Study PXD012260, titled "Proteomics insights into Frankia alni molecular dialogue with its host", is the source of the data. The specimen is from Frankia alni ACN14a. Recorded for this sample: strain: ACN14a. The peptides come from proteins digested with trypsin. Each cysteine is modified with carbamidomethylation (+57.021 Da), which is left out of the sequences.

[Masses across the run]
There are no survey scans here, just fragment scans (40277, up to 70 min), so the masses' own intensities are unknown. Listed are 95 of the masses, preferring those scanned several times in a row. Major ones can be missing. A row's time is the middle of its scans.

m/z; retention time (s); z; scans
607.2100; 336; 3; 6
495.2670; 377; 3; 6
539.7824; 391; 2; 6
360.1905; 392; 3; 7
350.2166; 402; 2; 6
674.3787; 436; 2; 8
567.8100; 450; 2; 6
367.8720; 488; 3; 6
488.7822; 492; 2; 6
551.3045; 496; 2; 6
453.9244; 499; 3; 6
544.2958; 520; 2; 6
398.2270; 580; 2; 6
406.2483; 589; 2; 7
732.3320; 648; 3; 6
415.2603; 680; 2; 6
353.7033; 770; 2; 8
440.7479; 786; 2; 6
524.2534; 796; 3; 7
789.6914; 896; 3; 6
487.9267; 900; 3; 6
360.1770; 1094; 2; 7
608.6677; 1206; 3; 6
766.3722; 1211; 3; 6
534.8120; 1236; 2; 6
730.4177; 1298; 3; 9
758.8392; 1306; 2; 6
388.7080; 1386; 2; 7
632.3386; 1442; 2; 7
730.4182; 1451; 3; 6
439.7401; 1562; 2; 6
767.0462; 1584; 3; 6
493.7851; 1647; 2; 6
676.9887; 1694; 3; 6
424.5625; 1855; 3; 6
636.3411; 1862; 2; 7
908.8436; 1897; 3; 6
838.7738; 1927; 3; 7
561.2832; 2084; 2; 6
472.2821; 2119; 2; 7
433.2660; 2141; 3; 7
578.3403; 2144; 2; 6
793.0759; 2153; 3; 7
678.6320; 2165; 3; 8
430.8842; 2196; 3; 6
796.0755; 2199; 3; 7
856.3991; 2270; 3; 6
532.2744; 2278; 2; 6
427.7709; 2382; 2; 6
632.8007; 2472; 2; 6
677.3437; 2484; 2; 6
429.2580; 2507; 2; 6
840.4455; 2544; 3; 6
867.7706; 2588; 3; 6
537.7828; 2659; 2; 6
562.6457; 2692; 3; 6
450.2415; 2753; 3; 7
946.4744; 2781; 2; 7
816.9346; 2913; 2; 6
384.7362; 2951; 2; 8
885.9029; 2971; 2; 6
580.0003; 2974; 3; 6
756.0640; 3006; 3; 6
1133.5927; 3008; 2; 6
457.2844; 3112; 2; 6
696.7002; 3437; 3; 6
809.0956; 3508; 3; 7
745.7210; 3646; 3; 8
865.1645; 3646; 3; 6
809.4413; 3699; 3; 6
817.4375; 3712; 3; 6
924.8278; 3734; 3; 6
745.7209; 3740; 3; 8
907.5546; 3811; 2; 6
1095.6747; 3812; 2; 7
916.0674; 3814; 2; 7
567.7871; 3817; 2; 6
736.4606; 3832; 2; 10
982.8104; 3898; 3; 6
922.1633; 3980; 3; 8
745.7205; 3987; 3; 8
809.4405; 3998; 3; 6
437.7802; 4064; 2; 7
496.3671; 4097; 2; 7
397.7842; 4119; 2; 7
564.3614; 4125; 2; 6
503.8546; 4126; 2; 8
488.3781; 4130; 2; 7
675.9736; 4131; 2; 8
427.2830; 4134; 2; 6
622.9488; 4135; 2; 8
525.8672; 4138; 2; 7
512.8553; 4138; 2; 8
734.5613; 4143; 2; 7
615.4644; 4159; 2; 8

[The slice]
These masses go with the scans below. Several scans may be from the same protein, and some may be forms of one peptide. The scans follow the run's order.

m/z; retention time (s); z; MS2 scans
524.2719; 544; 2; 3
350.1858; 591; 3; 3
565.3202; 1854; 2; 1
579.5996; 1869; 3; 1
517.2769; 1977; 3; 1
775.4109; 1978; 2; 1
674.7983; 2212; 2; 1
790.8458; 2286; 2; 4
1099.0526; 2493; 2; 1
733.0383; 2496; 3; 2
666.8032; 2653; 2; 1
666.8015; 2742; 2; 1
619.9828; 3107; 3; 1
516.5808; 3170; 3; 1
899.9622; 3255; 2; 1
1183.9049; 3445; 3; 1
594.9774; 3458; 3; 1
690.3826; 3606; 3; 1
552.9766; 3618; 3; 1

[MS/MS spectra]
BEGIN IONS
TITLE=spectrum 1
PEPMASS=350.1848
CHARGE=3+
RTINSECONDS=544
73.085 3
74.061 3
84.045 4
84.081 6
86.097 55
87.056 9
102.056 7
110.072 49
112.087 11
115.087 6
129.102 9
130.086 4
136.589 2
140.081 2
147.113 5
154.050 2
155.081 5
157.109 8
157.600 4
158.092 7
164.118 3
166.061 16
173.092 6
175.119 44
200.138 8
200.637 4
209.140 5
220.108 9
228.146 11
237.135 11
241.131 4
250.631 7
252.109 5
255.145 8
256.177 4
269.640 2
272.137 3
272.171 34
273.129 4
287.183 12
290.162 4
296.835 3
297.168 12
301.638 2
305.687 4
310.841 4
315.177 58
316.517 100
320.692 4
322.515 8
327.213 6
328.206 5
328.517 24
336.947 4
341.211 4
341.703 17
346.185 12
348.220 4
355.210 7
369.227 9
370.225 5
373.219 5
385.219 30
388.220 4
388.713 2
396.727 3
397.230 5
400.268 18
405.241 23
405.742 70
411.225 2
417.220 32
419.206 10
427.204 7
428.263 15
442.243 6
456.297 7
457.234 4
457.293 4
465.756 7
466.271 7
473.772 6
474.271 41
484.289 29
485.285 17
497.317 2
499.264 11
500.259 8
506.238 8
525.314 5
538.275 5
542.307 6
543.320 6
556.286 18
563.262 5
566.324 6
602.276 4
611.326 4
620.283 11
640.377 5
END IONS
Explained peaks: 86.097 -> immonium L/I, 112.087 -> immonium R-NH3, 136.589 -> y2²⁺, 157.109 -> y1-H2O, 158.092 -> b3²⁺, 175.119 -> y1, 228.146 -> b2, 255.145 -> y2-NH3, 272.171 -> y2, 273.129 -> y5-H2O²⁺, 287.183 -> a3, 297.168 -> b3-H2O, 301.638 -> y6-H2O²⁺, 315.177 -> b3, 328.517 -> p-CH4SO³⁺, 355.210 -> y3-CH4SO, 400.268 -> a4, 419.206 -> y3, 428.263 -> b4, 442.243 -> y4-CH4SO, 485.285 -> b5, 499.264 -> y5-CH4SO, 506.238 -> y4, 542.307 -> b6, 556.286 -> y6-CH4SO, 563.262 -> y5, 602.276 -> y6-H2O, 611.326 -> b7-H2O, 620.283 -> y6
Best hit: RASLGGSM(ox)PR via the M+1 peak (99%)
Source protein: Pyruvate dehydrogenase E1 component (aceE, Q0RFQ0)

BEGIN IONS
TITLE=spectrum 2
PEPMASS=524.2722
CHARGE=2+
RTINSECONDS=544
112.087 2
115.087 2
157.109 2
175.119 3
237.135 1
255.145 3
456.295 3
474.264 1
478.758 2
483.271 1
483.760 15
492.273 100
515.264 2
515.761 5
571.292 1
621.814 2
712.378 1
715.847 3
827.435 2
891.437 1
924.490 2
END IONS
Explained peaks: 112.087 -> immonium R-NH3, 157.109 -> y1-H2O, 175.119 -> y1, 255.145 -> y2-NH3, 492.273 -> p-CH4SO²⁺, 515.264 -> p-H2O²⁺, 515.761 -> p-NH3²⁺, 712.378 -> b8-CH4SO, 827.435 -> y9-CH4SO, 891.437 -> y9
Best hit: RASLGGSM(ox)PR (60%)
Source protein: Pyruvate dehydrogenase E1 component (aceE, Q0RFQ0), if the peptide is right

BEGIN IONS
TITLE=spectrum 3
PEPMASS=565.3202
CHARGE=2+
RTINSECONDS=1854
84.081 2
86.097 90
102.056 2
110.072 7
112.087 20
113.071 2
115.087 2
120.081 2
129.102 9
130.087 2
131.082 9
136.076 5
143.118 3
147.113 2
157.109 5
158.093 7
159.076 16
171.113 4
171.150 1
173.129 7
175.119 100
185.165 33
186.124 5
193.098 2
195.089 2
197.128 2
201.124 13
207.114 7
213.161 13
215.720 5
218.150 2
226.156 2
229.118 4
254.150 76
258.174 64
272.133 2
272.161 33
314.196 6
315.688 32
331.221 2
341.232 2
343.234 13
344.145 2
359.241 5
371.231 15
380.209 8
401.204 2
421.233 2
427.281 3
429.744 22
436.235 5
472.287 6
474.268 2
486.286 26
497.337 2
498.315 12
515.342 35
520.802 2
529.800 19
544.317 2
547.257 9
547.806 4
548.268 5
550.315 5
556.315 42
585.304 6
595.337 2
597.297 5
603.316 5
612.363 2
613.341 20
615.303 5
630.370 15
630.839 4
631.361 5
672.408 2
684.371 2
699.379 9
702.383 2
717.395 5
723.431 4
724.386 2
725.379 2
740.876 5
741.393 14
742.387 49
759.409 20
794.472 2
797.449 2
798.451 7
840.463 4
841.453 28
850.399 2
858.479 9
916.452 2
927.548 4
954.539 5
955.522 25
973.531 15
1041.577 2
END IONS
Explained peaks: 86.097 -> immonium L/I, 102.056 -> immonium E, 112.087 -> immonium R-NH3, 131.082 -> a2, 157.109 -> y1-H2O, 158.093 -> y1-NH3, 159.076 -> b2, 173.129 -> SL-CO internal, 175.119 -> y1, 185.165 -> LV-CO internal, 201.124 -> SL internal, 213.161 -> LV internal, 229.118 -> VE internal, 254.150 -> b3-H2O, 272.161 -> b3, 314.196 -> y2-NH3, 315.688 -> y5²⁺, 331.221 -> y2, 341.232 -> AIR internal, 343.234 -> a4, 344.145 -> VED internal, 371.231 -> b4, 380.209 -> y6²⁺, 421.233 -> y7-NH3²⁺, 427.281 -> y3-NH3, 429.744 -> y7²⁺, 486.286 -> y8²⁺, 498.315 -> y4-NH3, 515.342 -> y4, 520.802 -> y9-H2O²⁺, 529.800 -> y9²⁺, 556.315 -> p-H2O²⁺, 612.363 -> y5-H2O, 613.341 -> y5-NH3, 615.303 -> b6, 630.370 -> y5, 742.387 -> y6-NH3, 759.409 -> y6, 840.463 -> y7-H2O, 841.453 -> y7-NH3, 858.479 -> y7, 954.539 -> y8-NH3, 955.522 -> b9, 1041.577 -> y9-NH3
Best hit: ASLVEDAIRR (99%)
Source protein: Pyruvate dehydrogenase E1 component (aceE, Q0RFQ0)

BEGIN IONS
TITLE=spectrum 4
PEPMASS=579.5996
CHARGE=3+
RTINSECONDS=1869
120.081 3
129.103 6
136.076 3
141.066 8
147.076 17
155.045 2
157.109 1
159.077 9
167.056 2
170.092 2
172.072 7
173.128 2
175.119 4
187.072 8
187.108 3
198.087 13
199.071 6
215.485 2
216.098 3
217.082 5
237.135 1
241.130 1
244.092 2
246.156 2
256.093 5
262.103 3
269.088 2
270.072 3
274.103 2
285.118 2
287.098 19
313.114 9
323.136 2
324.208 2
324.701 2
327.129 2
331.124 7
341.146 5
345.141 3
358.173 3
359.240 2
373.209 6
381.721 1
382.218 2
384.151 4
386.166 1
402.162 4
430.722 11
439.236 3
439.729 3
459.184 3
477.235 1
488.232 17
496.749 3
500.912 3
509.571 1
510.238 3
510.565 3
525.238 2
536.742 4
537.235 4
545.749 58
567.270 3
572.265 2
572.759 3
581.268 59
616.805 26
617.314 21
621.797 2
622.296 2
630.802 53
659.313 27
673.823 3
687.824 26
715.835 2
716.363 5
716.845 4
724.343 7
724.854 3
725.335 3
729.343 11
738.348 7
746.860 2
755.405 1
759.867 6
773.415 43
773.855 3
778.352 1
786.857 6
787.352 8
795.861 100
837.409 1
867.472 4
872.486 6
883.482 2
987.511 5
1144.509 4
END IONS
Explained peaks: 120.081 -> immonium F, 141.066 -> GT-H2O internal, 147.076 -> y2, 159.077 -> GT internal, 187.072 -> DA internal, 198.087 -> GGT-H2O internal, 199.071 -> TD-H2O internal, 216.098 -> GGT internal, 217.082 -> TD internal, 244.092 -> y3-H2O, 256.093 -> GTD-H2O internal, 262.103 -> y3, 274.103 -> GTD internal, 331.124 -> GGTD internal, 345.141 -> y4-H2O, 373.209 -> b6²⁺, 402.162 -> y5-H2O, 430.722 -> b7²⁺, 459.184 -> y6-H2O, 488.232 -> b8²⁺, 536.742 -> b9-H2O²⁺, 537.235 -> b9-NH3²⁺, 545.749 -> b9²⁺, 572.265 -> b10-H2O²⁺, 572.759 -> b10-NH3²⁺, 581.268 -> b10²⁺, 621.797 -> b11-H2O²⁺, 622.296 -> b11-H2O²⁺ isotope, 630.802 -> b11²⁺, 659.313 -> b12²⁺, 687.824 -> b13²⁺, 729.343 -> b14-H2O²⁺, 738.348 -> b14²⁺, 786.857 -> b15-H2O²⁺, 787.352 -> b15-NH3²⁺, 795.861 -> b15²⁺, 1144.509 -> b10-NH3
Best hit: RFGLRDDDDAVGGTDAG (99%)
Source protein: Pyruvate dehydrogenase E1 component (aceE, Q0RFQ0)

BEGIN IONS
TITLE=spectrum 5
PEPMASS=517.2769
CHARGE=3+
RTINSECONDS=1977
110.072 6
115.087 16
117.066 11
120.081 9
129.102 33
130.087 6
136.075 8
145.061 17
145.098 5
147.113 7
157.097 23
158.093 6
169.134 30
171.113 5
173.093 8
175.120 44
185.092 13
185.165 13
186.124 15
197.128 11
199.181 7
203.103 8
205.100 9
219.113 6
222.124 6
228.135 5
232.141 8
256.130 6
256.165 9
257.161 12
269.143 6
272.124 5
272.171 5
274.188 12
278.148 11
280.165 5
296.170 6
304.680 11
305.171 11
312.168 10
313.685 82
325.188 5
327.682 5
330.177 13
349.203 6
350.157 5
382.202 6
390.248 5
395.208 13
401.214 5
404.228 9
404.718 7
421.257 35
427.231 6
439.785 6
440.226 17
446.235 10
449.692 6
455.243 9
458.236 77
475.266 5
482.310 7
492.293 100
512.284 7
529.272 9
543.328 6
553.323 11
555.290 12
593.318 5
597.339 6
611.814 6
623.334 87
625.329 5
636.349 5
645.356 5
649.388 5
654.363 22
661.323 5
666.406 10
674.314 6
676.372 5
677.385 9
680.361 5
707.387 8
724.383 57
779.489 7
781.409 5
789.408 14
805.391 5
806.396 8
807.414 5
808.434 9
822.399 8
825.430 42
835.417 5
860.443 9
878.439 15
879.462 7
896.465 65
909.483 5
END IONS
Explained peaks: 117.066 -> a2, 120.081 -> immonium F, 145.061 -> b2, 145.098 -> AT-CO internal, 158.093 -> y1-NH3, 169.134 -> PV-CO internal, 171.113 -> VA internal, 173.093 -> AT internal, 175.120 -> y1, 185.092 -> TT-H2O internal, 186.124 -> GK internal, 197.128 -> PV internal, 203.103 -> TT internal, 219.113 -> AF internal, 257.161 -> y2-NH3, 269.143 -> b6-H2O²⁺, 274.188 -> y2, 278.148 -> b6²⁺, 312.168 -> y5²⁺, 325.188 -> QPV internal, 327.682 -> b7²⁺, 330.177 -> b4, 350.157 -> MAF internal, 401.214 -> SGKQ internal, 404.228 -> y3-NH3, 404.718 -> b9-H2O²⁺, 421.257 -> y3, 440.226 -> b5-H2O, 455.243 -> b10-H2O²⁺, 458.236 -> b5, 475.266 -> y4-NH3, 492.293 -> y4, 555.290 -> b6, 623.334 -> y5, 636.349 -> b7-H2O, 654.363 -> b7, 707.387 -> b8-H2O, 724.383 -> y6, 807.414 -> y7-H2O, 808.434 -> b9-H2O, 825.430 -> y7, 896.465 -> y8, 909.483 -> b10-H2O
Best hit: GSGKQPVATTMAFVR (99%)
Source protein: Pyruvate dehydrogenase E1 component (aceE, Q0RFQ0)

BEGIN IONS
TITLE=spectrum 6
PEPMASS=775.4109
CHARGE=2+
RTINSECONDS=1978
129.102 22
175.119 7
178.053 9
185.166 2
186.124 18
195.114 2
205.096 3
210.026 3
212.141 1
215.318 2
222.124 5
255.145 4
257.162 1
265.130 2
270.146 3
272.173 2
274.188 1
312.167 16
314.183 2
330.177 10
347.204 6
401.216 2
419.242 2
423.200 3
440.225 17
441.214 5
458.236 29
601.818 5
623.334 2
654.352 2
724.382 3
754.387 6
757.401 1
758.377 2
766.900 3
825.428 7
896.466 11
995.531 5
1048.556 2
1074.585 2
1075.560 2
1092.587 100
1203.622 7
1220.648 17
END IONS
Same neutral mass as scan 5, in a different charge state and at about the same time. Recurring here: that scan's b5, b7, y1, y2, y5, y6, y7 and y8.
Explained peaks: 175.119 -> y1, 186.124 -> GK internal, 257.162 -> y2-NH3, 274.188 -> y2, 312.167 -> b4-H2O, 314.183 -> GKQ internal, 330.177 -> b4, 401.216 -> SGKQ internal, 440.225 -> b5-H2O, 441.214 -> b5-NH3, 458.236 -> b5, 601.818 -> y11-H2O²⁺, 623.334 -> y5, 654.352 -> b7, 724.382 -> y6, 766.900 -> p-NH3²⁺, 825.428 -> y7, 896.466 -> y8, 995.531 -> y9, 1074.585 -> y10-H2O, 1075.560 -> y10-NH3, 1092.587 -> y10, 1203.622 -> y11-NH3, 1220.648 -> y11
Best hit: GSGKQPVATTMAFVR (99%)
Source protein: Pyruvate dehydrogenase E1 component (aceE, Q0RFQ0)

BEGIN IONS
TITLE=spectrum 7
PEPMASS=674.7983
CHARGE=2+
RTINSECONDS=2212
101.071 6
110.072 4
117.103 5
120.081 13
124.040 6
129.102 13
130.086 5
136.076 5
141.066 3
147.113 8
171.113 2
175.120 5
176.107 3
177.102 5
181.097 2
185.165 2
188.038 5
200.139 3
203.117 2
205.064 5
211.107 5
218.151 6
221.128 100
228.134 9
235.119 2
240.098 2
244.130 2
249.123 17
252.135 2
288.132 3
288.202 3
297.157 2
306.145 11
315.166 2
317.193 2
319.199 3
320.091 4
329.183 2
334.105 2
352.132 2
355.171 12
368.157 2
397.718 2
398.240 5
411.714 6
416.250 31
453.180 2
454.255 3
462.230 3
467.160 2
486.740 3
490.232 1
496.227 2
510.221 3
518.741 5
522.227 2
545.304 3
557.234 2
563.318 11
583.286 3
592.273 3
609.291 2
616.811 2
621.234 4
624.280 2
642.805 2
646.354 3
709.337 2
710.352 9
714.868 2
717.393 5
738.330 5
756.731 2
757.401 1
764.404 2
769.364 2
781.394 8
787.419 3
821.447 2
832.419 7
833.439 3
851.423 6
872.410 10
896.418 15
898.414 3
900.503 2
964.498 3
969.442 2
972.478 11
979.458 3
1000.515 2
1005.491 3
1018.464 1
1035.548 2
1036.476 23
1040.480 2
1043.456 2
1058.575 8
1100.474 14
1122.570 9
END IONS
Explained peaks: 120.081 -> immonium F, 129.102 -> y1-H2O, 130.086 -> y1-NH3, 147.113 -> y1, 200.139 -> y2-H2O, 205.064 -> GM(ox) internal, 218.151 -> y2, 221.128 -> a2, 249.123 -> b2, 288.132 -> b3-H2O, 306.145 -> b3, 319.199 -> y3, 320.091 -> GM(ox)D internal, 334.105 -> M(ox)DA internal, 352.132 -> FGM(ox) internal, 398.240 -> y4-H2O, 416.250 -> y4, 453.180 -> b4, 467.160 -> FGM(ox)D internal, 490.232 -> y9-CH4SO²⁺, 522.227 -> y9²⁺, 545.304 -> y5-H2O, 563.318 -> y5, 592.273 -> y11-CH4SO²⁺, 621.234 -> b6-H2O, 624.280 -> y11²⁺, 646.354 -> y6-CH4SO, 710.352 -> y6, 717.393 -> y7-CH4SO, 781.394 -> y7, 832.419 -> y8-CH4SO, 896.418 -> y8, 979.458 -> y9-CH4SO, 1036.476 -> y10-CH4SO, 1043.456 -> y9, 1100.474 -> y10
Best hit: TFGM(ox)DAM(ox)FPTAK (99%)
Source protein: Pyruvate dehydrogenase E1 component (aceE, Q0RFQ0)
Apparently also in the isolation window: VQSALLEVM(ox)SEK (2+, m/z 675.35): 228.134 -> b2, 315.166 -> b3, 510.221 -> y4, 609.291 -> y5, 738.330 -> y6, 851.423 -> y7, 964.498 -> y8, 1122.570 -> y10

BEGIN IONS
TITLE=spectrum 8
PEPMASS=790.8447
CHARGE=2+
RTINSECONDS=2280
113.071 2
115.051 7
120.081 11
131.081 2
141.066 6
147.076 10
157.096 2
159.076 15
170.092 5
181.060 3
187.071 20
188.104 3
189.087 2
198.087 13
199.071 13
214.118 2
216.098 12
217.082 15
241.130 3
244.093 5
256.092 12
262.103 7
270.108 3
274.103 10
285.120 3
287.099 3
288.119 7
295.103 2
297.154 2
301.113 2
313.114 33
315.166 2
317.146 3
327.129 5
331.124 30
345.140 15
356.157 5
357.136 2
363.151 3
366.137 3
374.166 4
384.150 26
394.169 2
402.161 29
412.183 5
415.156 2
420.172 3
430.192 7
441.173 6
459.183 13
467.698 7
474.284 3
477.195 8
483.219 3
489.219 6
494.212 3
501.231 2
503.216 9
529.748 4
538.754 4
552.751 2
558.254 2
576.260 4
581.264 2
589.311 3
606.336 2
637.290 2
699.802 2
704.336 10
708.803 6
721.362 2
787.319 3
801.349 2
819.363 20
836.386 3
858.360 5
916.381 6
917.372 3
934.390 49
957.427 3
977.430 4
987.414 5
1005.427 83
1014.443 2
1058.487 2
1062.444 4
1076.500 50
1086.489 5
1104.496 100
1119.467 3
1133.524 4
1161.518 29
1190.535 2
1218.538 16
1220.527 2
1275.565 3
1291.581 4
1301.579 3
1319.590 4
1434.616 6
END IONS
Against scan 4, the neutral mass is about 156.10 Da lighter. Recurring here: scan 4's y2 and y3. Moved by the same mass, divided by the ion's charge: scan 4's b9²⁺ to 467.698 (b8²⁺ here), b10²⁺ to 503.216 (b9²⁺ here), b11²⁺ to 552.751 (b10²⁺ here), b12²⁺ to 581.264 (b11²⁺ here).
Explained peaks: 115.051 -> GG internal, 120.081 -> immonium F, 131.081 -> GT-CO internal, 141.066 -> GT-H2O internal, 147.076 -> y2, 157.096 -> VG internal, 159.076 -> GT internal, 187.071 -> DA internal, 189.087 -> TD-CO internal, 198.087 -> GGT-H2O internal, 199.071 -> TD-H2O internal, 214.118 -> VGG internal, 216.098 -> GGT internal, 217.082 -> TD internal, 244.093 -> y3-H2O, 256.092 -> GTD-H2O internal, 262.103 -> y3, 270.108 -> TDA-H2O internal, 274.103 -> GTD internal, 288.119 -> TDA internal, 315.166 -> VGGT internal, 331.124 -> GGTD internal, 345.140 -> y4-H2O, 363.151 -> y4, 402.161 -> y5-H2O, 420.172 -> y5, 459.183 -> y6-H2O, 467.698 -> b8²⁺, 474.284 -> b4, 477.195 -> y6, 494.212 -> b9-H2O²⁺, 503.216 -> b9²⁺, 552.751 -> b10²⁺, 558.254 -> y7-H2O, 576.260 -> y7, 581.264 -> b11²⁺, 589.311 -> b5, 704.336 -> b6, 708.803 -> b14-H2O²⁺, 801.349 -> b7-H2O, 819.363 -> b7, 916.381 -> b8-H2O, 917.372 -> b8-NH3, 934.390 -> b8, 977.430 -> a9, 987.414 -> b9-H2O, 1005.427 -> b9, 1076.500 -> a10, 1086.489 -> b10-H2O, 1104.496 -> b10, 1133.524 -> a11, 1161.518 -> b11, 1190.535 -> a12, 1218.538 -> b12, 1301.579 -> b13-H2O, 1319.590 -> b13, 1434.616 -> b14
Best hit: FGLRDDDDAVGGTDAG (99%)
Source protein: Pyruvate dehydrogenase E1 component (aceE, Q0RFQ0)

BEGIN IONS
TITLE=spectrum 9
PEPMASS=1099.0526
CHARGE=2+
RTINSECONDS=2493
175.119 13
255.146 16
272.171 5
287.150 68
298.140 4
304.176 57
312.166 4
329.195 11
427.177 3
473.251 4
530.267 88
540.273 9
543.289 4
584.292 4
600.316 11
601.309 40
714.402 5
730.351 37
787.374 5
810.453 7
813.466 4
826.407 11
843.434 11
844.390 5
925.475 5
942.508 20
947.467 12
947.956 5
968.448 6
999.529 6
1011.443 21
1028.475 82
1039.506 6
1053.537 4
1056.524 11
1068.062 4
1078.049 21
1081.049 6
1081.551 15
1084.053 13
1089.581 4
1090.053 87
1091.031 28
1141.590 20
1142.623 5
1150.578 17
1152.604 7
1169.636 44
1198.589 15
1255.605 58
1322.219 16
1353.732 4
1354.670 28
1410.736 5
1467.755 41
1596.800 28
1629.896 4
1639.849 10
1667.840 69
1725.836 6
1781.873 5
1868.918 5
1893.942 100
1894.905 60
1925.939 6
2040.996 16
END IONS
Explained peaks: 175.119 -> y1, 255.146 -> y2-NH3, 272.171 -> y2, 287.150 -> b2-NH3, 298.140 -> PAE internal, 304.176 -> b2, 312.166 -> y3-NH3, 329.195 -> y3, 473.251 -> y5, 530.267 -> y6, 601.309 -> b5, 730.351 -> b6, 787.374 -> y9, 826.407 -> b7-NH3, 843.434 -> b7, 844.390 -> y10, 925.475 -> b8-NH3, 942.508 -> b8, 947.467 -> y21²⁺, 999.529 -> b9, 1011.443 -> y12-NH3, 1028.475 -> y12, 1039.506 -> b10-NH3, 1090.053 -> p-H2O²⁺, 1152.604 -> b11-NH3, 1169.636 -> b11, 1198.589 -> y14, 1255.605 -> y15, 1353.732 -> b13, 1354.670 -> y16, 1410.736 -> b14, 1467.755 -> b15, 1596.800 -> y18, 1639.849 -> a17, 1667.840 -> b17, 1725.836 -> y19, 1781.873 -> b19, 1868.918 -> b20, 1893.942 -> y21, 1925.939 -> b21
Best hit: FRPAEELVGGLPSGGAEGGSGPR (99%)
Source protein: Pyruvate dehydrogenase E1 component (aceE, Q0RFQ0)

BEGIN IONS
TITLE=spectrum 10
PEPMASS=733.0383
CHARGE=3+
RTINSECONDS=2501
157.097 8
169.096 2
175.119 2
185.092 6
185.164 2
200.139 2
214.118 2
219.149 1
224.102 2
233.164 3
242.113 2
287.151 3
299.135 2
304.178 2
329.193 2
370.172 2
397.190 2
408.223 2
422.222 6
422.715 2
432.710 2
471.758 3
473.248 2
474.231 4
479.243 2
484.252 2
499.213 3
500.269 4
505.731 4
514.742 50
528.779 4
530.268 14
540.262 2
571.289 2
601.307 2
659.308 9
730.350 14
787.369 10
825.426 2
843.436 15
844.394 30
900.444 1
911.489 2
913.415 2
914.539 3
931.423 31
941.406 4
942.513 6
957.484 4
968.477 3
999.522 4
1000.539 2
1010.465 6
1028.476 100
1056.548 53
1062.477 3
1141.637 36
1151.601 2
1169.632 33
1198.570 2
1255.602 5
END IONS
Same neutral mass as scan 9, at another charge and at about the same time. The peaks in common include scan 9's y3, y5, y6, y9, y10, y12, y14 and y15.
Explained peaks: 157.097 -> VG internal, 169.096 -> PA internal, 175.119 -> y1, 185.092 -> PS internal, 214.118 -> VGG internal, 224.102 -> PSG-H2O internal, 242.113 -> PSG internal, 287.151 -> b2-NH3, 299.135 -> PSGG internal, 304.178 -> b2, 329.193 -> y3, 370.172 -> PSGGA internal, 422.222 -> b7²⁺, 471.758 -> b8²⁺, 473.248 -> y5, 499.213 -> PSGGAE internal, 500.269 -> b9²⁺, 505.731 -> y12-H2O²⁺, 514.742 -> y12²⁺, 528.779 -> b10²⁺, 530.268 -> y6, 571.289 -> y13²⁺, 601.307 -> b5, 659.308 -> y7, 730.350 -> b6, 787.369 -> y9, 825.426 -> b7-H2O, 843.436 -> b7, 844.394 -> y10, 913.415 -> y11-H2O, 931.423 -> y11, 942.513 -> b8, 999.522 -> b9, 1010.465 -> y12-H2O, 1028.476 -> y12, 1056.548 -> b10, 1141.637 -> a11, 1169.632 -> b11, 1198.570 -> y14, 1255.602 -> y15
Best hit: FRPAEELVGGLPSGGAEGGSGPR (99%)
Source protein: Pyruvate dehydrogenase E1 component (aceE, Q0RFQ0)

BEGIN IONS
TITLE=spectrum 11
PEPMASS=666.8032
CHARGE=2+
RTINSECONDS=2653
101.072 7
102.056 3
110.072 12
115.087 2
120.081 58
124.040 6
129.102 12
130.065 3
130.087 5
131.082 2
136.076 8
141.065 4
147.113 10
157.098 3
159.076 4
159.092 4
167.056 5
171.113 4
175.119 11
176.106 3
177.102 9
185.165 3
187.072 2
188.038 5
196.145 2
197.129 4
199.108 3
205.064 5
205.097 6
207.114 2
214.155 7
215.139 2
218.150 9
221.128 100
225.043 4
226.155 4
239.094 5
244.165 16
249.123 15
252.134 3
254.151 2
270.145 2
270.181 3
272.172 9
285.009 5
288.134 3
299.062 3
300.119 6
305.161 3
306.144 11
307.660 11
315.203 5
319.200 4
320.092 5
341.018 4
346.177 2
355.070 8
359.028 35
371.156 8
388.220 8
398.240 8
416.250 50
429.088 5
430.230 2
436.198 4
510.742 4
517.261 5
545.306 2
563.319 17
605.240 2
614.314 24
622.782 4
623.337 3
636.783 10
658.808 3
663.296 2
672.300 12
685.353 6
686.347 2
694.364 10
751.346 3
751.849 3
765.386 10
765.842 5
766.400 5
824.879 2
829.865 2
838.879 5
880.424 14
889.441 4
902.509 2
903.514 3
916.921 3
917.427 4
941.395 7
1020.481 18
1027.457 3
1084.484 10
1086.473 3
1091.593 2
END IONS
Against scan 7, the neutral mass is about 15.99 Da lighter. Shared peaks include that scan's b2, b3, y1, y2, y3, y4 and y5. Moved by the same mass: scan 7's y6 to 694.364, y8 to 880.424, y9 to 1027.457, y10 to 1084.484.
Explained peaks: 120.081 -> immonium F, 129.102 -> y1-H2O, 130.087 -> y1-NH3, 147.113 -> y1, 159.076 -> DA-CO internal, 171.113 -> PT-CO internal, 177.102 -> FG-CO internal, 187.072 -> DA internal, 199.108 -> PT internal, 205.064 -> GM(ox) internal, 205.097 -> FG internal, 218.150 -> y2, 221.128 -> a2, 249.123 -> b2, 252.134 -> PTA-H2O internal, 270.145 -> PTA internal, 288.134 -> b3-H2O, 306.144 -> b3, 319.200 -> y3, 320.092 -> GM(ox)D internal, 346.177 -> FPT internal, 398.240 -> y4-H2O, 416.250 -> y4, 545.306 -> y5-H2O, 563.319 -> y5, 694.364 -> y6, 880.424 -> y8, 1020.481 -> y10-CH4SO, 1027.457 -> y9, 1084.484 -> y10
Best hit: TFGM(ox)DAMFPTAK (99%)
Source protein: Pyruvate dehydrogenase E1 component (aceE, Q0RFQ0)

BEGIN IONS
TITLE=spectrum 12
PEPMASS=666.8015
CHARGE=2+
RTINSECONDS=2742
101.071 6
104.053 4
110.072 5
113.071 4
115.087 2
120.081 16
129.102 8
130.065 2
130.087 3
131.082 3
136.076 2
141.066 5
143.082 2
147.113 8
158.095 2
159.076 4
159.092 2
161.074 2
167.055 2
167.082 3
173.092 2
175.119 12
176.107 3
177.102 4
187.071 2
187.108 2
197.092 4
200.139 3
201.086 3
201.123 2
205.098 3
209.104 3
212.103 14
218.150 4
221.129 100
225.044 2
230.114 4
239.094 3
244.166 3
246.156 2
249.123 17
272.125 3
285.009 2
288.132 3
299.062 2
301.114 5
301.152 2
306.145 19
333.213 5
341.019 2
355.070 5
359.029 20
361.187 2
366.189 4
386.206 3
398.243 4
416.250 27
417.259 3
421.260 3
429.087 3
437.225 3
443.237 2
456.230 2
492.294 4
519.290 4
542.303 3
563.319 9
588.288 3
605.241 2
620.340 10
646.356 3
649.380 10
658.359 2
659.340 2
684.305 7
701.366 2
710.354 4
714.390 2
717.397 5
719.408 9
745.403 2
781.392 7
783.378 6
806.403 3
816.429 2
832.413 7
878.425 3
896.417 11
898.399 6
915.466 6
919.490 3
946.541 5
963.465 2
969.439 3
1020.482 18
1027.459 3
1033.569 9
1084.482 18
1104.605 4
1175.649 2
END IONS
The same precursor as scan 11. A modification may sit on another residue here, which would move the fragments between the two sites. Recurring here: scan 11's b2, b3, y1, y2, y4, y5, y9 and y10.
Explained peaks: 104.053 -> immonium M, 120.081 -> immonium F, 129.102 -> y1-H2O, 130.087 -> y1-NH3, 147.113 -> y1, 159.076 -> DA-CO internal, 173.092 -> TA internal, 177.102 -> FG-CO internal, 187.071 -> DA internal, 200.139 -> y2-H2O, 201.123 -> y2-NH3, 205.098 -> FG internal, 218.150 -> y2, 221.129 -> a2, 249.123 -> b2, 288.132 -> b3-H2O, 306.145 -> b3, 398.243 -> y4-H2O, 416.250 -> y4, 563.319 -> y5, 605.241 -> b6-H2O, 646.356 -> y6-CH4SO, 710.354 -> y6, 717.397 -> y7-CH4SO, 781.392 -> y7, 896.417 -> y8, 963.465 -> y9-CH4SO, 1020.482 -> y10-CH4SO, 1027.459 -> y9, 1084.482 -> y10
Best hit: TFGMDAM(ox)FPTAK (99%)
Source protein: Pyruvate dehydrogenase E1 component (aceE, Q0RFQ0)

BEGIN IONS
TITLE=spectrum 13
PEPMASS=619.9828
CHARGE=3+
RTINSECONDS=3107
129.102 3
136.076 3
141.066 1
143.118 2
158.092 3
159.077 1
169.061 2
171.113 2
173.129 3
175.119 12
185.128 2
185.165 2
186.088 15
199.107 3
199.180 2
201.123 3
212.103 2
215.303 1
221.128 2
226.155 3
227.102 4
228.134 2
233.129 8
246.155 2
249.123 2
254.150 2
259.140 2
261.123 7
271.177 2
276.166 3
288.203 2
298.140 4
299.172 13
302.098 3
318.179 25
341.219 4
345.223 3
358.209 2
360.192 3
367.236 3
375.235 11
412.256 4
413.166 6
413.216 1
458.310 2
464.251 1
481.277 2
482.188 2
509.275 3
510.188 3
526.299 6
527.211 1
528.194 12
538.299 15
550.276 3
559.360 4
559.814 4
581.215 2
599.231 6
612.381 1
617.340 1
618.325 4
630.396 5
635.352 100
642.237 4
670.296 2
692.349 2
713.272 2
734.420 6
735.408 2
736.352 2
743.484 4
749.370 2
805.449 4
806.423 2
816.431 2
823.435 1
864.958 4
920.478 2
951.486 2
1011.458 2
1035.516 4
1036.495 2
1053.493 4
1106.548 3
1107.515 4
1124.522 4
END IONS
Explained peaks: 136.076 -> immonium Y, 143.118 -> AV-CO internal, 158.092 -> a2, 169.061 -> b2-NH3, 171.113 -> AV internal, 173.129 -> VT-CO internal, 175.119 -> y1, 186.088 -> b2, 199.107 -> PE-CO internal, 201.123 -> VT internal, 212.103 -> NP internal, 227.102 -> PE internal, 228.134 -> NL internal, 233.129 -> PY-CO internal, 259.140 -> y2-NH3, 261.123 -> PY internal, 271.177 -> a3, 276.166 -> y2, 298.140 -> PEA internal, 299.172 -> b3, 302.098 -> ADD internal, 318.179 -> y5²⁺, 341.219 -> NLL internal, 358.209 -> y3-NH3, 360.192 -> VPY internal, 375.235 -> y3, 412.256 -> b4, 413.166 -> PEAD internal, 509.275 -> b5-NH3, 526.299 -> b5, 528.194 -> PEADD internal, 538.299 -> y4, 599.231 -> PEADDA internal, 617.340 -> y5-H2O, 618.325 -> y5-NH3, 635.352 -> y5, 734.420 -> y6, 823.435 -> b8, 920.478 -> y8, 1035.516 -> y9, 1053.493 -> b10, 1106.548 -> y10, 1124.522 -> b11
Best hit: ANLLNPEADDAVPYVTR (99%)
Source protein: Pyruvate dehydrogenase E1 component (aceE, Q0RFQ0)

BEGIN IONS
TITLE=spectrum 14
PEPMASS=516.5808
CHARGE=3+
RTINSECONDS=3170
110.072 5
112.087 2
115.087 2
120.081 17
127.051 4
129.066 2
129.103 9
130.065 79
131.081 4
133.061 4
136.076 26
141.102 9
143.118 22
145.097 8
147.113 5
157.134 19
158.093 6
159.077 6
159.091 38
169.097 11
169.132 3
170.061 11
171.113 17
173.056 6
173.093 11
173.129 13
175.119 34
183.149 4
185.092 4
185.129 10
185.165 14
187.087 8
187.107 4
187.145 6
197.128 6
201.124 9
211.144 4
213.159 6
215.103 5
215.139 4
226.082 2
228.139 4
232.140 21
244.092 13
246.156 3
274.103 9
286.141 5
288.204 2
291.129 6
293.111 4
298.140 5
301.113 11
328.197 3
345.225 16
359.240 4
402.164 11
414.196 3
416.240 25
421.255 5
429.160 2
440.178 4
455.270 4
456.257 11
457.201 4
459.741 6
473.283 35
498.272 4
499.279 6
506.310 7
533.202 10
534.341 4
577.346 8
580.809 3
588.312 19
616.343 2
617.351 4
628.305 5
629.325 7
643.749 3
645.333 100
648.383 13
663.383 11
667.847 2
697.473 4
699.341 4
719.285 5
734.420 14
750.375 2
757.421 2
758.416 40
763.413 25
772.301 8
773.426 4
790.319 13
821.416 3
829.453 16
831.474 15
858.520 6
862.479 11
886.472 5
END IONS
Explained peaks: 112.087 -> immonium R-NH3, 131.081 -> a2, 158.093 -> y1-NH3, 159.077 -> b2, 159.091 -> immonium W, 175.119 -> y1, 232.140 -> y2, 274.103 -> b3, 286.141 -> LGD internal, 301.113 -> GDQ internal, 328.197 -> y3-NH3, 345.225 -> y3, 402.164 -> b4, 414.196 -> LGDQ internal, 455.270 -> y4-H2O, 456.257 -> y4-NH3, 473.283 -> y4, 533.202 -> b5, 588.312 -> y5, 628.305 -> y6-NH3, 645.333 -> y6, 719.285 -> b6, 758.416 -> y7, 790.319 -> b7, 829.453 -> y8
Best hit: TGDQMWALGDQLGR (99%)
Source protein: Pyruvate dehydrogenase E1 component (aceE, Q0RFQ0)
Apparently also in the isolation window: GLVDAAFLAR (2+, m/z 516.80): 171.113 -> b2, 246.156 -> y2, 359.240 -> y3, 506.310 -> y4, 577.346 -> y5, 648.383 -> y6, 763.413 -> y7, 862.479 -> y8

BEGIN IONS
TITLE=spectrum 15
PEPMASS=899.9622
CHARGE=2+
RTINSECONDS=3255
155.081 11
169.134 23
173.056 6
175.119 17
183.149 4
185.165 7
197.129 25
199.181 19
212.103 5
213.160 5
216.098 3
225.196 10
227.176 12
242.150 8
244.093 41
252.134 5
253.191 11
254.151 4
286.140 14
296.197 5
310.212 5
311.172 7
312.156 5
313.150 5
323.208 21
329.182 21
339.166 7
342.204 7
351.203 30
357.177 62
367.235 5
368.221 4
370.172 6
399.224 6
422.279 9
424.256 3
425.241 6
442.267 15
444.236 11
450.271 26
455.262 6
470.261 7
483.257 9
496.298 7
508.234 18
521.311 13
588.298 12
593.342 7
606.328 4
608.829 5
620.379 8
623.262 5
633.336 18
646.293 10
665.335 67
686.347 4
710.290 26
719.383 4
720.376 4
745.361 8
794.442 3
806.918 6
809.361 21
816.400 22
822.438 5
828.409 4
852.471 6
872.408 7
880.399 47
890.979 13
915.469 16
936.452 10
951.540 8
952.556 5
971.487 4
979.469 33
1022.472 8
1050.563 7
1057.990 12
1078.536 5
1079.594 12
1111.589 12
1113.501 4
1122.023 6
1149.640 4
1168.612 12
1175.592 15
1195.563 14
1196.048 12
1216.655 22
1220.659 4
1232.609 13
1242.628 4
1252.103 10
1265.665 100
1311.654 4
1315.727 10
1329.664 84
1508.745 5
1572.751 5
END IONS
Explained peaks: 175.119 -> y1, 199.181 -> a2, 227.176 -> b2, 244.093 -> DGA internal, 252.134 -> PGP internal, 254.151 -> GPV internal, 286.140 -> LDG internal, 296.197 -> PVV internal, 342.204 -> b3, 351.203 -> PGPV internal, 357.177 -> LDGA internal, 367.235 -> PVVA internal, 399.224 -> b4, 442.267 -> a5, 444.236 -> y3-CH4SO, 450.271 -> PGPVV internal, 470.261 -> b5, 508.234 -> y3, 521.311 -> PGPVVA internal, 588.298 -> y10²⁺, 606.328 -> b7-H2O, 623.262 -> y4, 633.336 -> y12-CH4SO²⁺, 646.293 -> y5-CH4SO, 665.335 -> y12²⁺, 710.290 -> y5, 745.361 -> y6-CH4SO, 809.361 -> y6, 816.400 -> y7-CH4SO, 880.399 -> y7, 915.469 -> y8-CH4SO, 979.469 -> y8, 1078.536 -> y9, 1111.589 -> y10-CH4SO, 1168.612 -> y11-CH4SO, 1175.592 -> y10, 1232.609 -> y11, 1265.665 -> y12-CH4SO, 1311.654 -> y12-H2O, 1329.664 -> y12, 1508.745 -> y15-CH4SO, 1572.751 -> y15
Best hit: ILDGAPGPVVAVSDWM(ox)R (99%)
Source protein: Pyruvate dehydrogenase E1 component (aceE, Q0RFQ0)

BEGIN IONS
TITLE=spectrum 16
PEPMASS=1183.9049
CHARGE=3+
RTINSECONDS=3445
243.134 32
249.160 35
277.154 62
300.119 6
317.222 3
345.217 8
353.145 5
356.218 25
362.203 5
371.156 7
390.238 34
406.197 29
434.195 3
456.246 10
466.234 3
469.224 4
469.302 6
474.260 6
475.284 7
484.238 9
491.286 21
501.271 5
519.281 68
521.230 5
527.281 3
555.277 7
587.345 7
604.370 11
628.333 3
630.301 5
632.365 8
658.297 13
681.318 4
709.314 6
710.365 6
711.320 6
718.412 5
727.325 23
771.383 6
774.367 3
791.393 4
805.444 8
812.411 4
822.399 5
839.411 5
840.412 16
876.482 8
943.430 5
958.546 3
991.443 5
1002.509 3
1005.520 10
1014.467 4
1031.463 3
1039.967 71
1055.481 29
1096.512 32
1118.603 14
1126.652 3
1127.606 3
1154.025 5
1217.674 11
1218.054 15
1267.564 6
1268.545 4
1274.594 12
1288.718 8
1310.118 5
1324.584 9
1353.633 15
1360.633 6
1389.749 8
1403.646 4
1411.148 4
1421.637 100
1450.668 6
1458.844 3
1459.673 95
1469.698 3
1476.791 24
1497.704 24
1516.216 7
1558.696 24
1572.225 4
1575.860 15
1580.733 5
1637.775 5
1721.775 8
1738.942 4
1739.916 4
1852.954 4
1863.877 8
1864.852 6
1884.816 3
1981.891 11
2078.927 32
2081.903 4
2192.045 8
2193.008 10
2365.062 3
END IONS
Explained peaks: 243.134 -> LE internal, 249.160 -> a2, 277.154 -> b2, 300.119 -> PDS internal, 356.218 -> LEI internal, 371.156 -> PDSA internal, 390.238 -> b3, 406.197 -> YLE internal, 469.224 -> y3, 484.238 -> PDSAL internal, 491.286 -> a4, 501.271 -> b4-H2O, 519.281 -> b4, 555.277 -> PDSALA internal, 604.370 -> a5, 632.365 -> b5, 658.297 -> PPYYH internal, 710.365 -> y5, 711.320 -> y12²⁺, 839.411 -> y6, 991.443 -> y16²⁺, 1002.509 -> b9, 1031.463 -> y17-NH3²⁺, 1039.967 -> y17²⁺, 1055.481 -> y8, 1096.512 -> y18²⁺, 1154.025 -> y19²⁺, 1218.054 -> y21²⁺, 1267.564 -> y10, 1274.594 -> y22²⁺, 1310.118 -> y23²⁺, 1324.584 -> y11, 1353.633 -> y24²⁺, 1411.148 -> y25²⁺, 1421.637 -> y12, 1450.668 -> y26-H2O²⁺, 1459.673 -> y26²⁺, 1516.216 -> y27²⁺, 1558.696 -> y13, 1572.225 -> y28-NH3²⁺, 1580.733 -> y28²⁺, 1721.775 -> y14, 1884.816 -> y15, 1981.891 -> y16, 2078.927 -> y17
Best hit: LYLEIPDSALAGDLPPYYHPGPDSEEIQYMR (99%)
Source protein: Pyruvate dehydrogenase E1 component (aceE, Q0RFQ0)

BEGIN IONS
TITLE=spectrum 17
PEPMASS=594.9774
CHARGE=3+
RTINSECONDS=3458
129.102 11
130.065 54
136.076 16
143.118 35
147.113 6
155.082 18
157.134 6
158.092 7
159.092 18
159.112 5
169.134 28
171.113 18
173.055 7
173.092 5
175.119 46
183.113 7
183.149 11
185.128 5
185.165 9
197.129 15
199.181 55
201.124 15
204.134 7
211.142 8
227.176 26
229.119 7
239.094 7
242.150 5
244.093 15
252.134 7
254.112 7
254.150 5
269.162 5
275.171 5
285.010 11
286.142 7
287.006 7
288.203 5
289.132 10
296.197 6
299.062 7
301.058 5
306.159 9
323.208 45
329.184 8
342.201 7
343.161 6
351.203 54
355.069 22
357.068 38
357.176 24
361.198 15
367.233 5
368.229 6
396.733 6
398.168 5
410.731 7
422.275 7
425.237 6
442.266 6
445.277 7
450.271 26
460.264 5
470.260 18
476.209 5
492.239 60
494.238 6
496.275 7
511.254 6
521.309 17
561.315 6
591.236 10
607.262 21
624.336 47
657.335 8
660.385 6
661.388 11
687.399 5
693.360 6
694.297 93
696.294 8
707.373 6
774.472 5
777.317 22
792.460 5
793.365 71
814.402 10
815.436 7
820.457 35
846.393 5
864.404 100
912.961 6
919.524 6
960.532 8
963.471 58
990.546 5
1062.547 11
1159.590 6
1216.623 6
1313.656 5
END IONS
Against scan 15, this peptide measures about 16.00 Da lighter. Recurring here: scan 15's b2, b3, b5 and y1. Moved by the same mass: scan 15's y3 to 492.239, y4 to 607.262, y5 to 694.297, y6 to 793.365, y7 to 864.404.
Explained peaks: 143.118 -> VA-CO internal, 155.082 -> PG internal, 158.092 -> y1-NH3, 159.092 -> immonium W, 169.134 -> PV-CO internal, 171.113 -> VA internal, 173.055 -> DG internal, 175.119 -> y1, 197.129 -> PV internal, 199.181 -> a2, 201.124 -> LD-CO internal, 227.176 -> b2, 229.119 -> LD internal, 244.093 -> DGA internal, 252.134 -> PGP internal, 254.150 -> GPV internal, 286.142 -> LDG internal, 289.132 -> y2-NH3, 296.197 -> PVV internal, 306.159 -> y2, 342.201 -> b3, 351.203 -> PGPV internal, 357.176 -> LDGA internal, 367.233 -> PVVA internal, 442.266 -> a5, 450.271 -> PGPVV internal, 470.260 -> b5, 492.239 -> y3, 521.309 -> PGPVVA internal, 607.262 -> y4, 624.336 -> b7, 657.335 -> y12²⁺, 694.297 -> y5, 792.460 -> a9, 793.365 -> y6, 820.457 -> b9, 846.393 -> y7-H2O, 864.404 -> y7, 919.524 -> b10, 963.471 -> y8, 1062.547 -> y9, 1159.590 -> y10, 1216.623 -> y11, 1313.656 -> y12
Best hit: ILDGAPGPVVAVSDWMR (99%)
Source protein: Pyruvate dehydrogenase E1 component (aceE, Q0RFQ0)

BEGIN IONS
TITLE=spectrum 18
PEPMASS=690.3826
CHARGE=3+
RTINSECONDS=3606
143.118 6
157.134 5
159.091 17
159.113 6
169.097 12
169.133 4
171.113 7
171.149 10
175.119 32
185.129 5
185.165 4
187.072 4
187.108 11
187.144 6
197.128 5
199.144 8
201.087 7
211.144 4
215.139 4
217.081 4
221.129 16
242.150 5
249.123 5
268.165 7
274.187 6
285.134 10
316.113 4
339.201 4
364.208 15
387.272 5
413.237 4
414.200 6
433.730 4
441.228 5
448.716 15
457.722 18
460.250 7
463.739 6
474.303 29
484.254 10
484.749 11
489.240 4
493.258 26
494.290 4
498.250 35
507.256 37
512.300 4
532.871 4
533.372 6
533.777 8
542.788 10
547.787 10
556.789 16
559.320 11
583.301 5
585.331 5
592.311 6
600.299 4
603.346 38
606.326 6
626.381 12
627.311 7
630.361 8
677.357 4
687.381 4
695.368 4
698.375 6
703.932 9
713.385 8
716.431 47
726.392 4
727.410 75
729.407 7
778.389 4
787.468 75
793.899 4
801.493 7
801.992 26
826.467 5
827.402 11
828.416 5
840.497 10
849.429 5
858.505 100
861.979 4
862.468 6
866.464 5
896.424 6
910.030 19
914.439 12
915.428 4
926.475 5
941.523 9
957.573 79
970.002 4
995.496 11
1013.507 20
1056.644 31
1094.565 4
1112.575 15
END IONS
Explained peaks: 143.118 -> VA-CO internal, 157.134 -> AL-CO internal, 159.113 -> SV-CO internal, 169.097 -> SV-H2O internal, 171.113 -> VA internal, 171.149 -> VV-CO internal, 175.119 -> y1, 185.129 -> AL internal, 187.072 -> DA internal, 187.108 -> SV internal, 199.144 -> VV internal, 201.087 -> AE internal, 217.081 -> ES internal, 242.150 -> VAA internal, 274.187 -> y2, 285.134 -> b2, 316.113 -> DAE internal, 387.272 -> y3, 448.716 -> b8-H2O²⁺, 457.722 -> b8²⁺, 474.303 -> y4, 494.290 -> b4-H2O, 498.250 -> b9-H2O²⁺, 507.256 -> b9²⁺, 512.300 -> b4, 547.787 -> b10-H2O²⁺, 556.789 -> b10²⁺, 585.331 -> y5-H2O, 603.346 -> y5, 606.326 -> b11²⁺, 677.357 -> b13²⁺, 716.431 -> y6, 787.468 -> y7, 827.402 -> b7, 840.497 -> y8-H2O, 858.505 -> y8, 896.424 -> b8-H2O, 914.439 -> b8, 957.573 -> y9, 995.496 -> b9-H2O, 1013.507 -> b9, 1056.644 -> y10, 1094.565 -> b10-H2O, 1112.575 -> b10
Best hit: HFKVDAESVVVAALESLVR (99%)
Source protein: Pyruvate dehydrogenase E1 component (aceE, Q0RFQ0)

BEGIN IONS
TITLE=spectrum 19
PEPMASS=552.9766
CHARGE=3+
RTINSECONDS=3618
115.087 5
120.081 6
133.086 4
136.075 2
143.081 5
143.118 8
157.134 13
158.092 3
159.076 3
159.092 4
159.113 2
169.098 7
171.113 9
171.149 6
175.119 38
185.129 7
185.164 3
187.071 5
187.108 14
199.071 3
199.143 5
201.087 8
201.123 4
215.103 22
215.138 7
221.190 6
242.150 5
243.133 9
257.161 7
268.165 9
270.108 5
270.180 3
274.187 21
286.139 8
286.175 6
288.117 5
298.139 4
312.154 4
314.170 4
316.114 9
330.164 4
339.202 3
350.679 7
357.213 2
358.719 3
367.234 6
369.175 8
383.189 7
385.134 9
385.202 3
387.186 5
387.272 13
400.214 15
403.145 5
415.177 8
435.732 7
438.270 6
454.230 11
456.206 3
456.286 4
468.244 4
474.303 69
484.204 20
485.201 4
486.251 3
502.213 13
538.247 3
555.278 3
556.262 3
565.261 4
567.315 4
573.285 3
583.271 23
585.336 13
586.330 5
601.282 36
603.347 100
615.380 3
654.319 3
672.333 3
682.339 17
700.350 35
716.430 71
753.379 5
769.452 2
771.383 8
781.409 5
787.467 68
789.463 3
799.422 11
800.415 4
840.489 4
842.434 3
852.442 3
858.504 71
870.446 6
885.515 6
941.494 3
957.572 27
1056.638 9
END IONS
Relative to scan 18, the neutral mass is about 412.22 Da lighter. Recurring here: scan 18's y3, y4, y5, y6, y7, y8, y9 and y10. Shifted by that mass: that scan's b8 to 502.213 (b5 here), b9 to 601.282 (b6 here), b10 to 700.350 (b7 here).
Explained peaks: 115.087 -> AA-CO internal, 143.081 -> AA internal, 143.118 -> VA-CO internal, 157.134 -> AL-CO internal, 158.092 -> y1-NH3, 159.076 -> DA-CO internal, 171.113 -> VA internal, 171.149 -> VV-CO internal, 175.119 -> y1, 185.129 -> AL internal, 187.071 -> DA internal, 187.108 -> a2, 199.143 -> VV internal, 201.087 -> AE internal, 201.123 -> SL internal, 215.103 -> b2, 215.138 -> LE-CO internal, 242.150 -> VAA internal, 243.133 -> LE internal, 257.161 -> y2-NH3, 268.165 -> SVV-H2O internal, 270.108 -> AES-H2O internal, 270.180 -> VVA internal, 274.187 -> y2, 286.139 -> b3, 286.175 -> SVV internal, 288.117 -> AES internal, 312.154 -> LES-H2O internal, 314.170 -> ALE internal, 316.114 -> DAE internal, 330.164 -> LES internal, 358.719 -> y6²⁺, 387.186 -> AESV internal, 387.272 -> y3, 403.145 -> DAES internal, 474.303 -> y4, 484.204 -> b5-H2O, 502.213 -> b5, 573.285 -> a6, 583.271 -> b6-H2O, 585.336 -> y5-H2O, 601.282 -> b6, 603.347 -> y5, 682.339 -> b7-H2O, 700.350 -> b7, 716.430 -> y6, 769.452 -> y7-H2O, 781.409 -> b8-H2O, 787.467 -> y7, 799.422 -> b8, 840.489 -> y8-H2O, 852.442 -> b9-H2O, 858.504 -> y8, 941.494 -> b10, 957.572 -> y9, 1056.638 -> y10
Best hit: VDAESVVVAALESLVR (99%)
Source protein: Pyruvate dehydrogenase E1 component (aceE, Q0RFQ0)

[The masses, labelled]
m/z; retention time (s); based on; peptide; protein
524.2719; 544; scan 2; RASLGGSM(ox)PR (uncertain); aceE, if the peptide is right
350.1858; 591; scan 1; RASLGGSM(ox)PR via the M+1 peak; aceE
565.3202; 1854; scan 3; ASLVEDAIRR; aceE
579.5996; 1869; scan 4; RFGLRDDDDAVGGTDAG; aceE
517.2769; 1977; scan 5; GSGKQPVATTMAFVR; aceE
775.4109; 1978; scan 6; GSGKQPVATTMAFVR; aceE
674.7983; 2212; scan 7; TFGM(ox)DAM(ox)FPTAK; aceE
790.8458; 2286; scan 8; FGLRDDDDAVGGTDAG; aceE
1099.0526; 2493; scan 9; FRPAEELVGGLPSGGAEGGSGPR; aceE
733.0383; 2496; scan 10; FRPAEELVGGLPSGGAEGGSGPR; aceE
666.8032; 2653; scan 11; TFGM(ox)DAMFPTAK; aceE
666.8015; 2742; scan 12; TFGMDAM(ox)FPTAK; aceE
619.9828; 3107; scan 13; ANLLNPEADDAVPYVTR; aceE
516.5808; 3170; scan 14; TGDQMWALGDQLGR; aceE
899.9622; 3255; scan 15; ILDGAPGPVVAVSDWM(ox)R; aceE
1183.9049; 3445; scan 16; LYLEIPDSALAGDLPPYYHPGPDSEEIQYMR; aceE
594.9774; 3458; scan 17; ILDGAPGPVVAVSDWMR; aceE
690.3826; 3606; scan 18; HFKVDAESVVVAALESLVR; aceE
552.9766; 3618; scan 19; VDAESVVVAALESLVR; aceE

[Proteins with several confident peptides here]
- Scans 1, 3, 4, 5, 6, 7, 8, 9, 10, 11, 12, 13, 14, 15, 16, 17, 18 and 19: 13 peptides of Pyruvate dehydrogenase E1 component (aceE, Q0RFQ0). These scans cover residues 444-474, 477-486, 508-522, 547-558, 629-642, 739-761, 810-843, 877-895 and 901-926 of its 926 residues. Scan 2 may belong here too.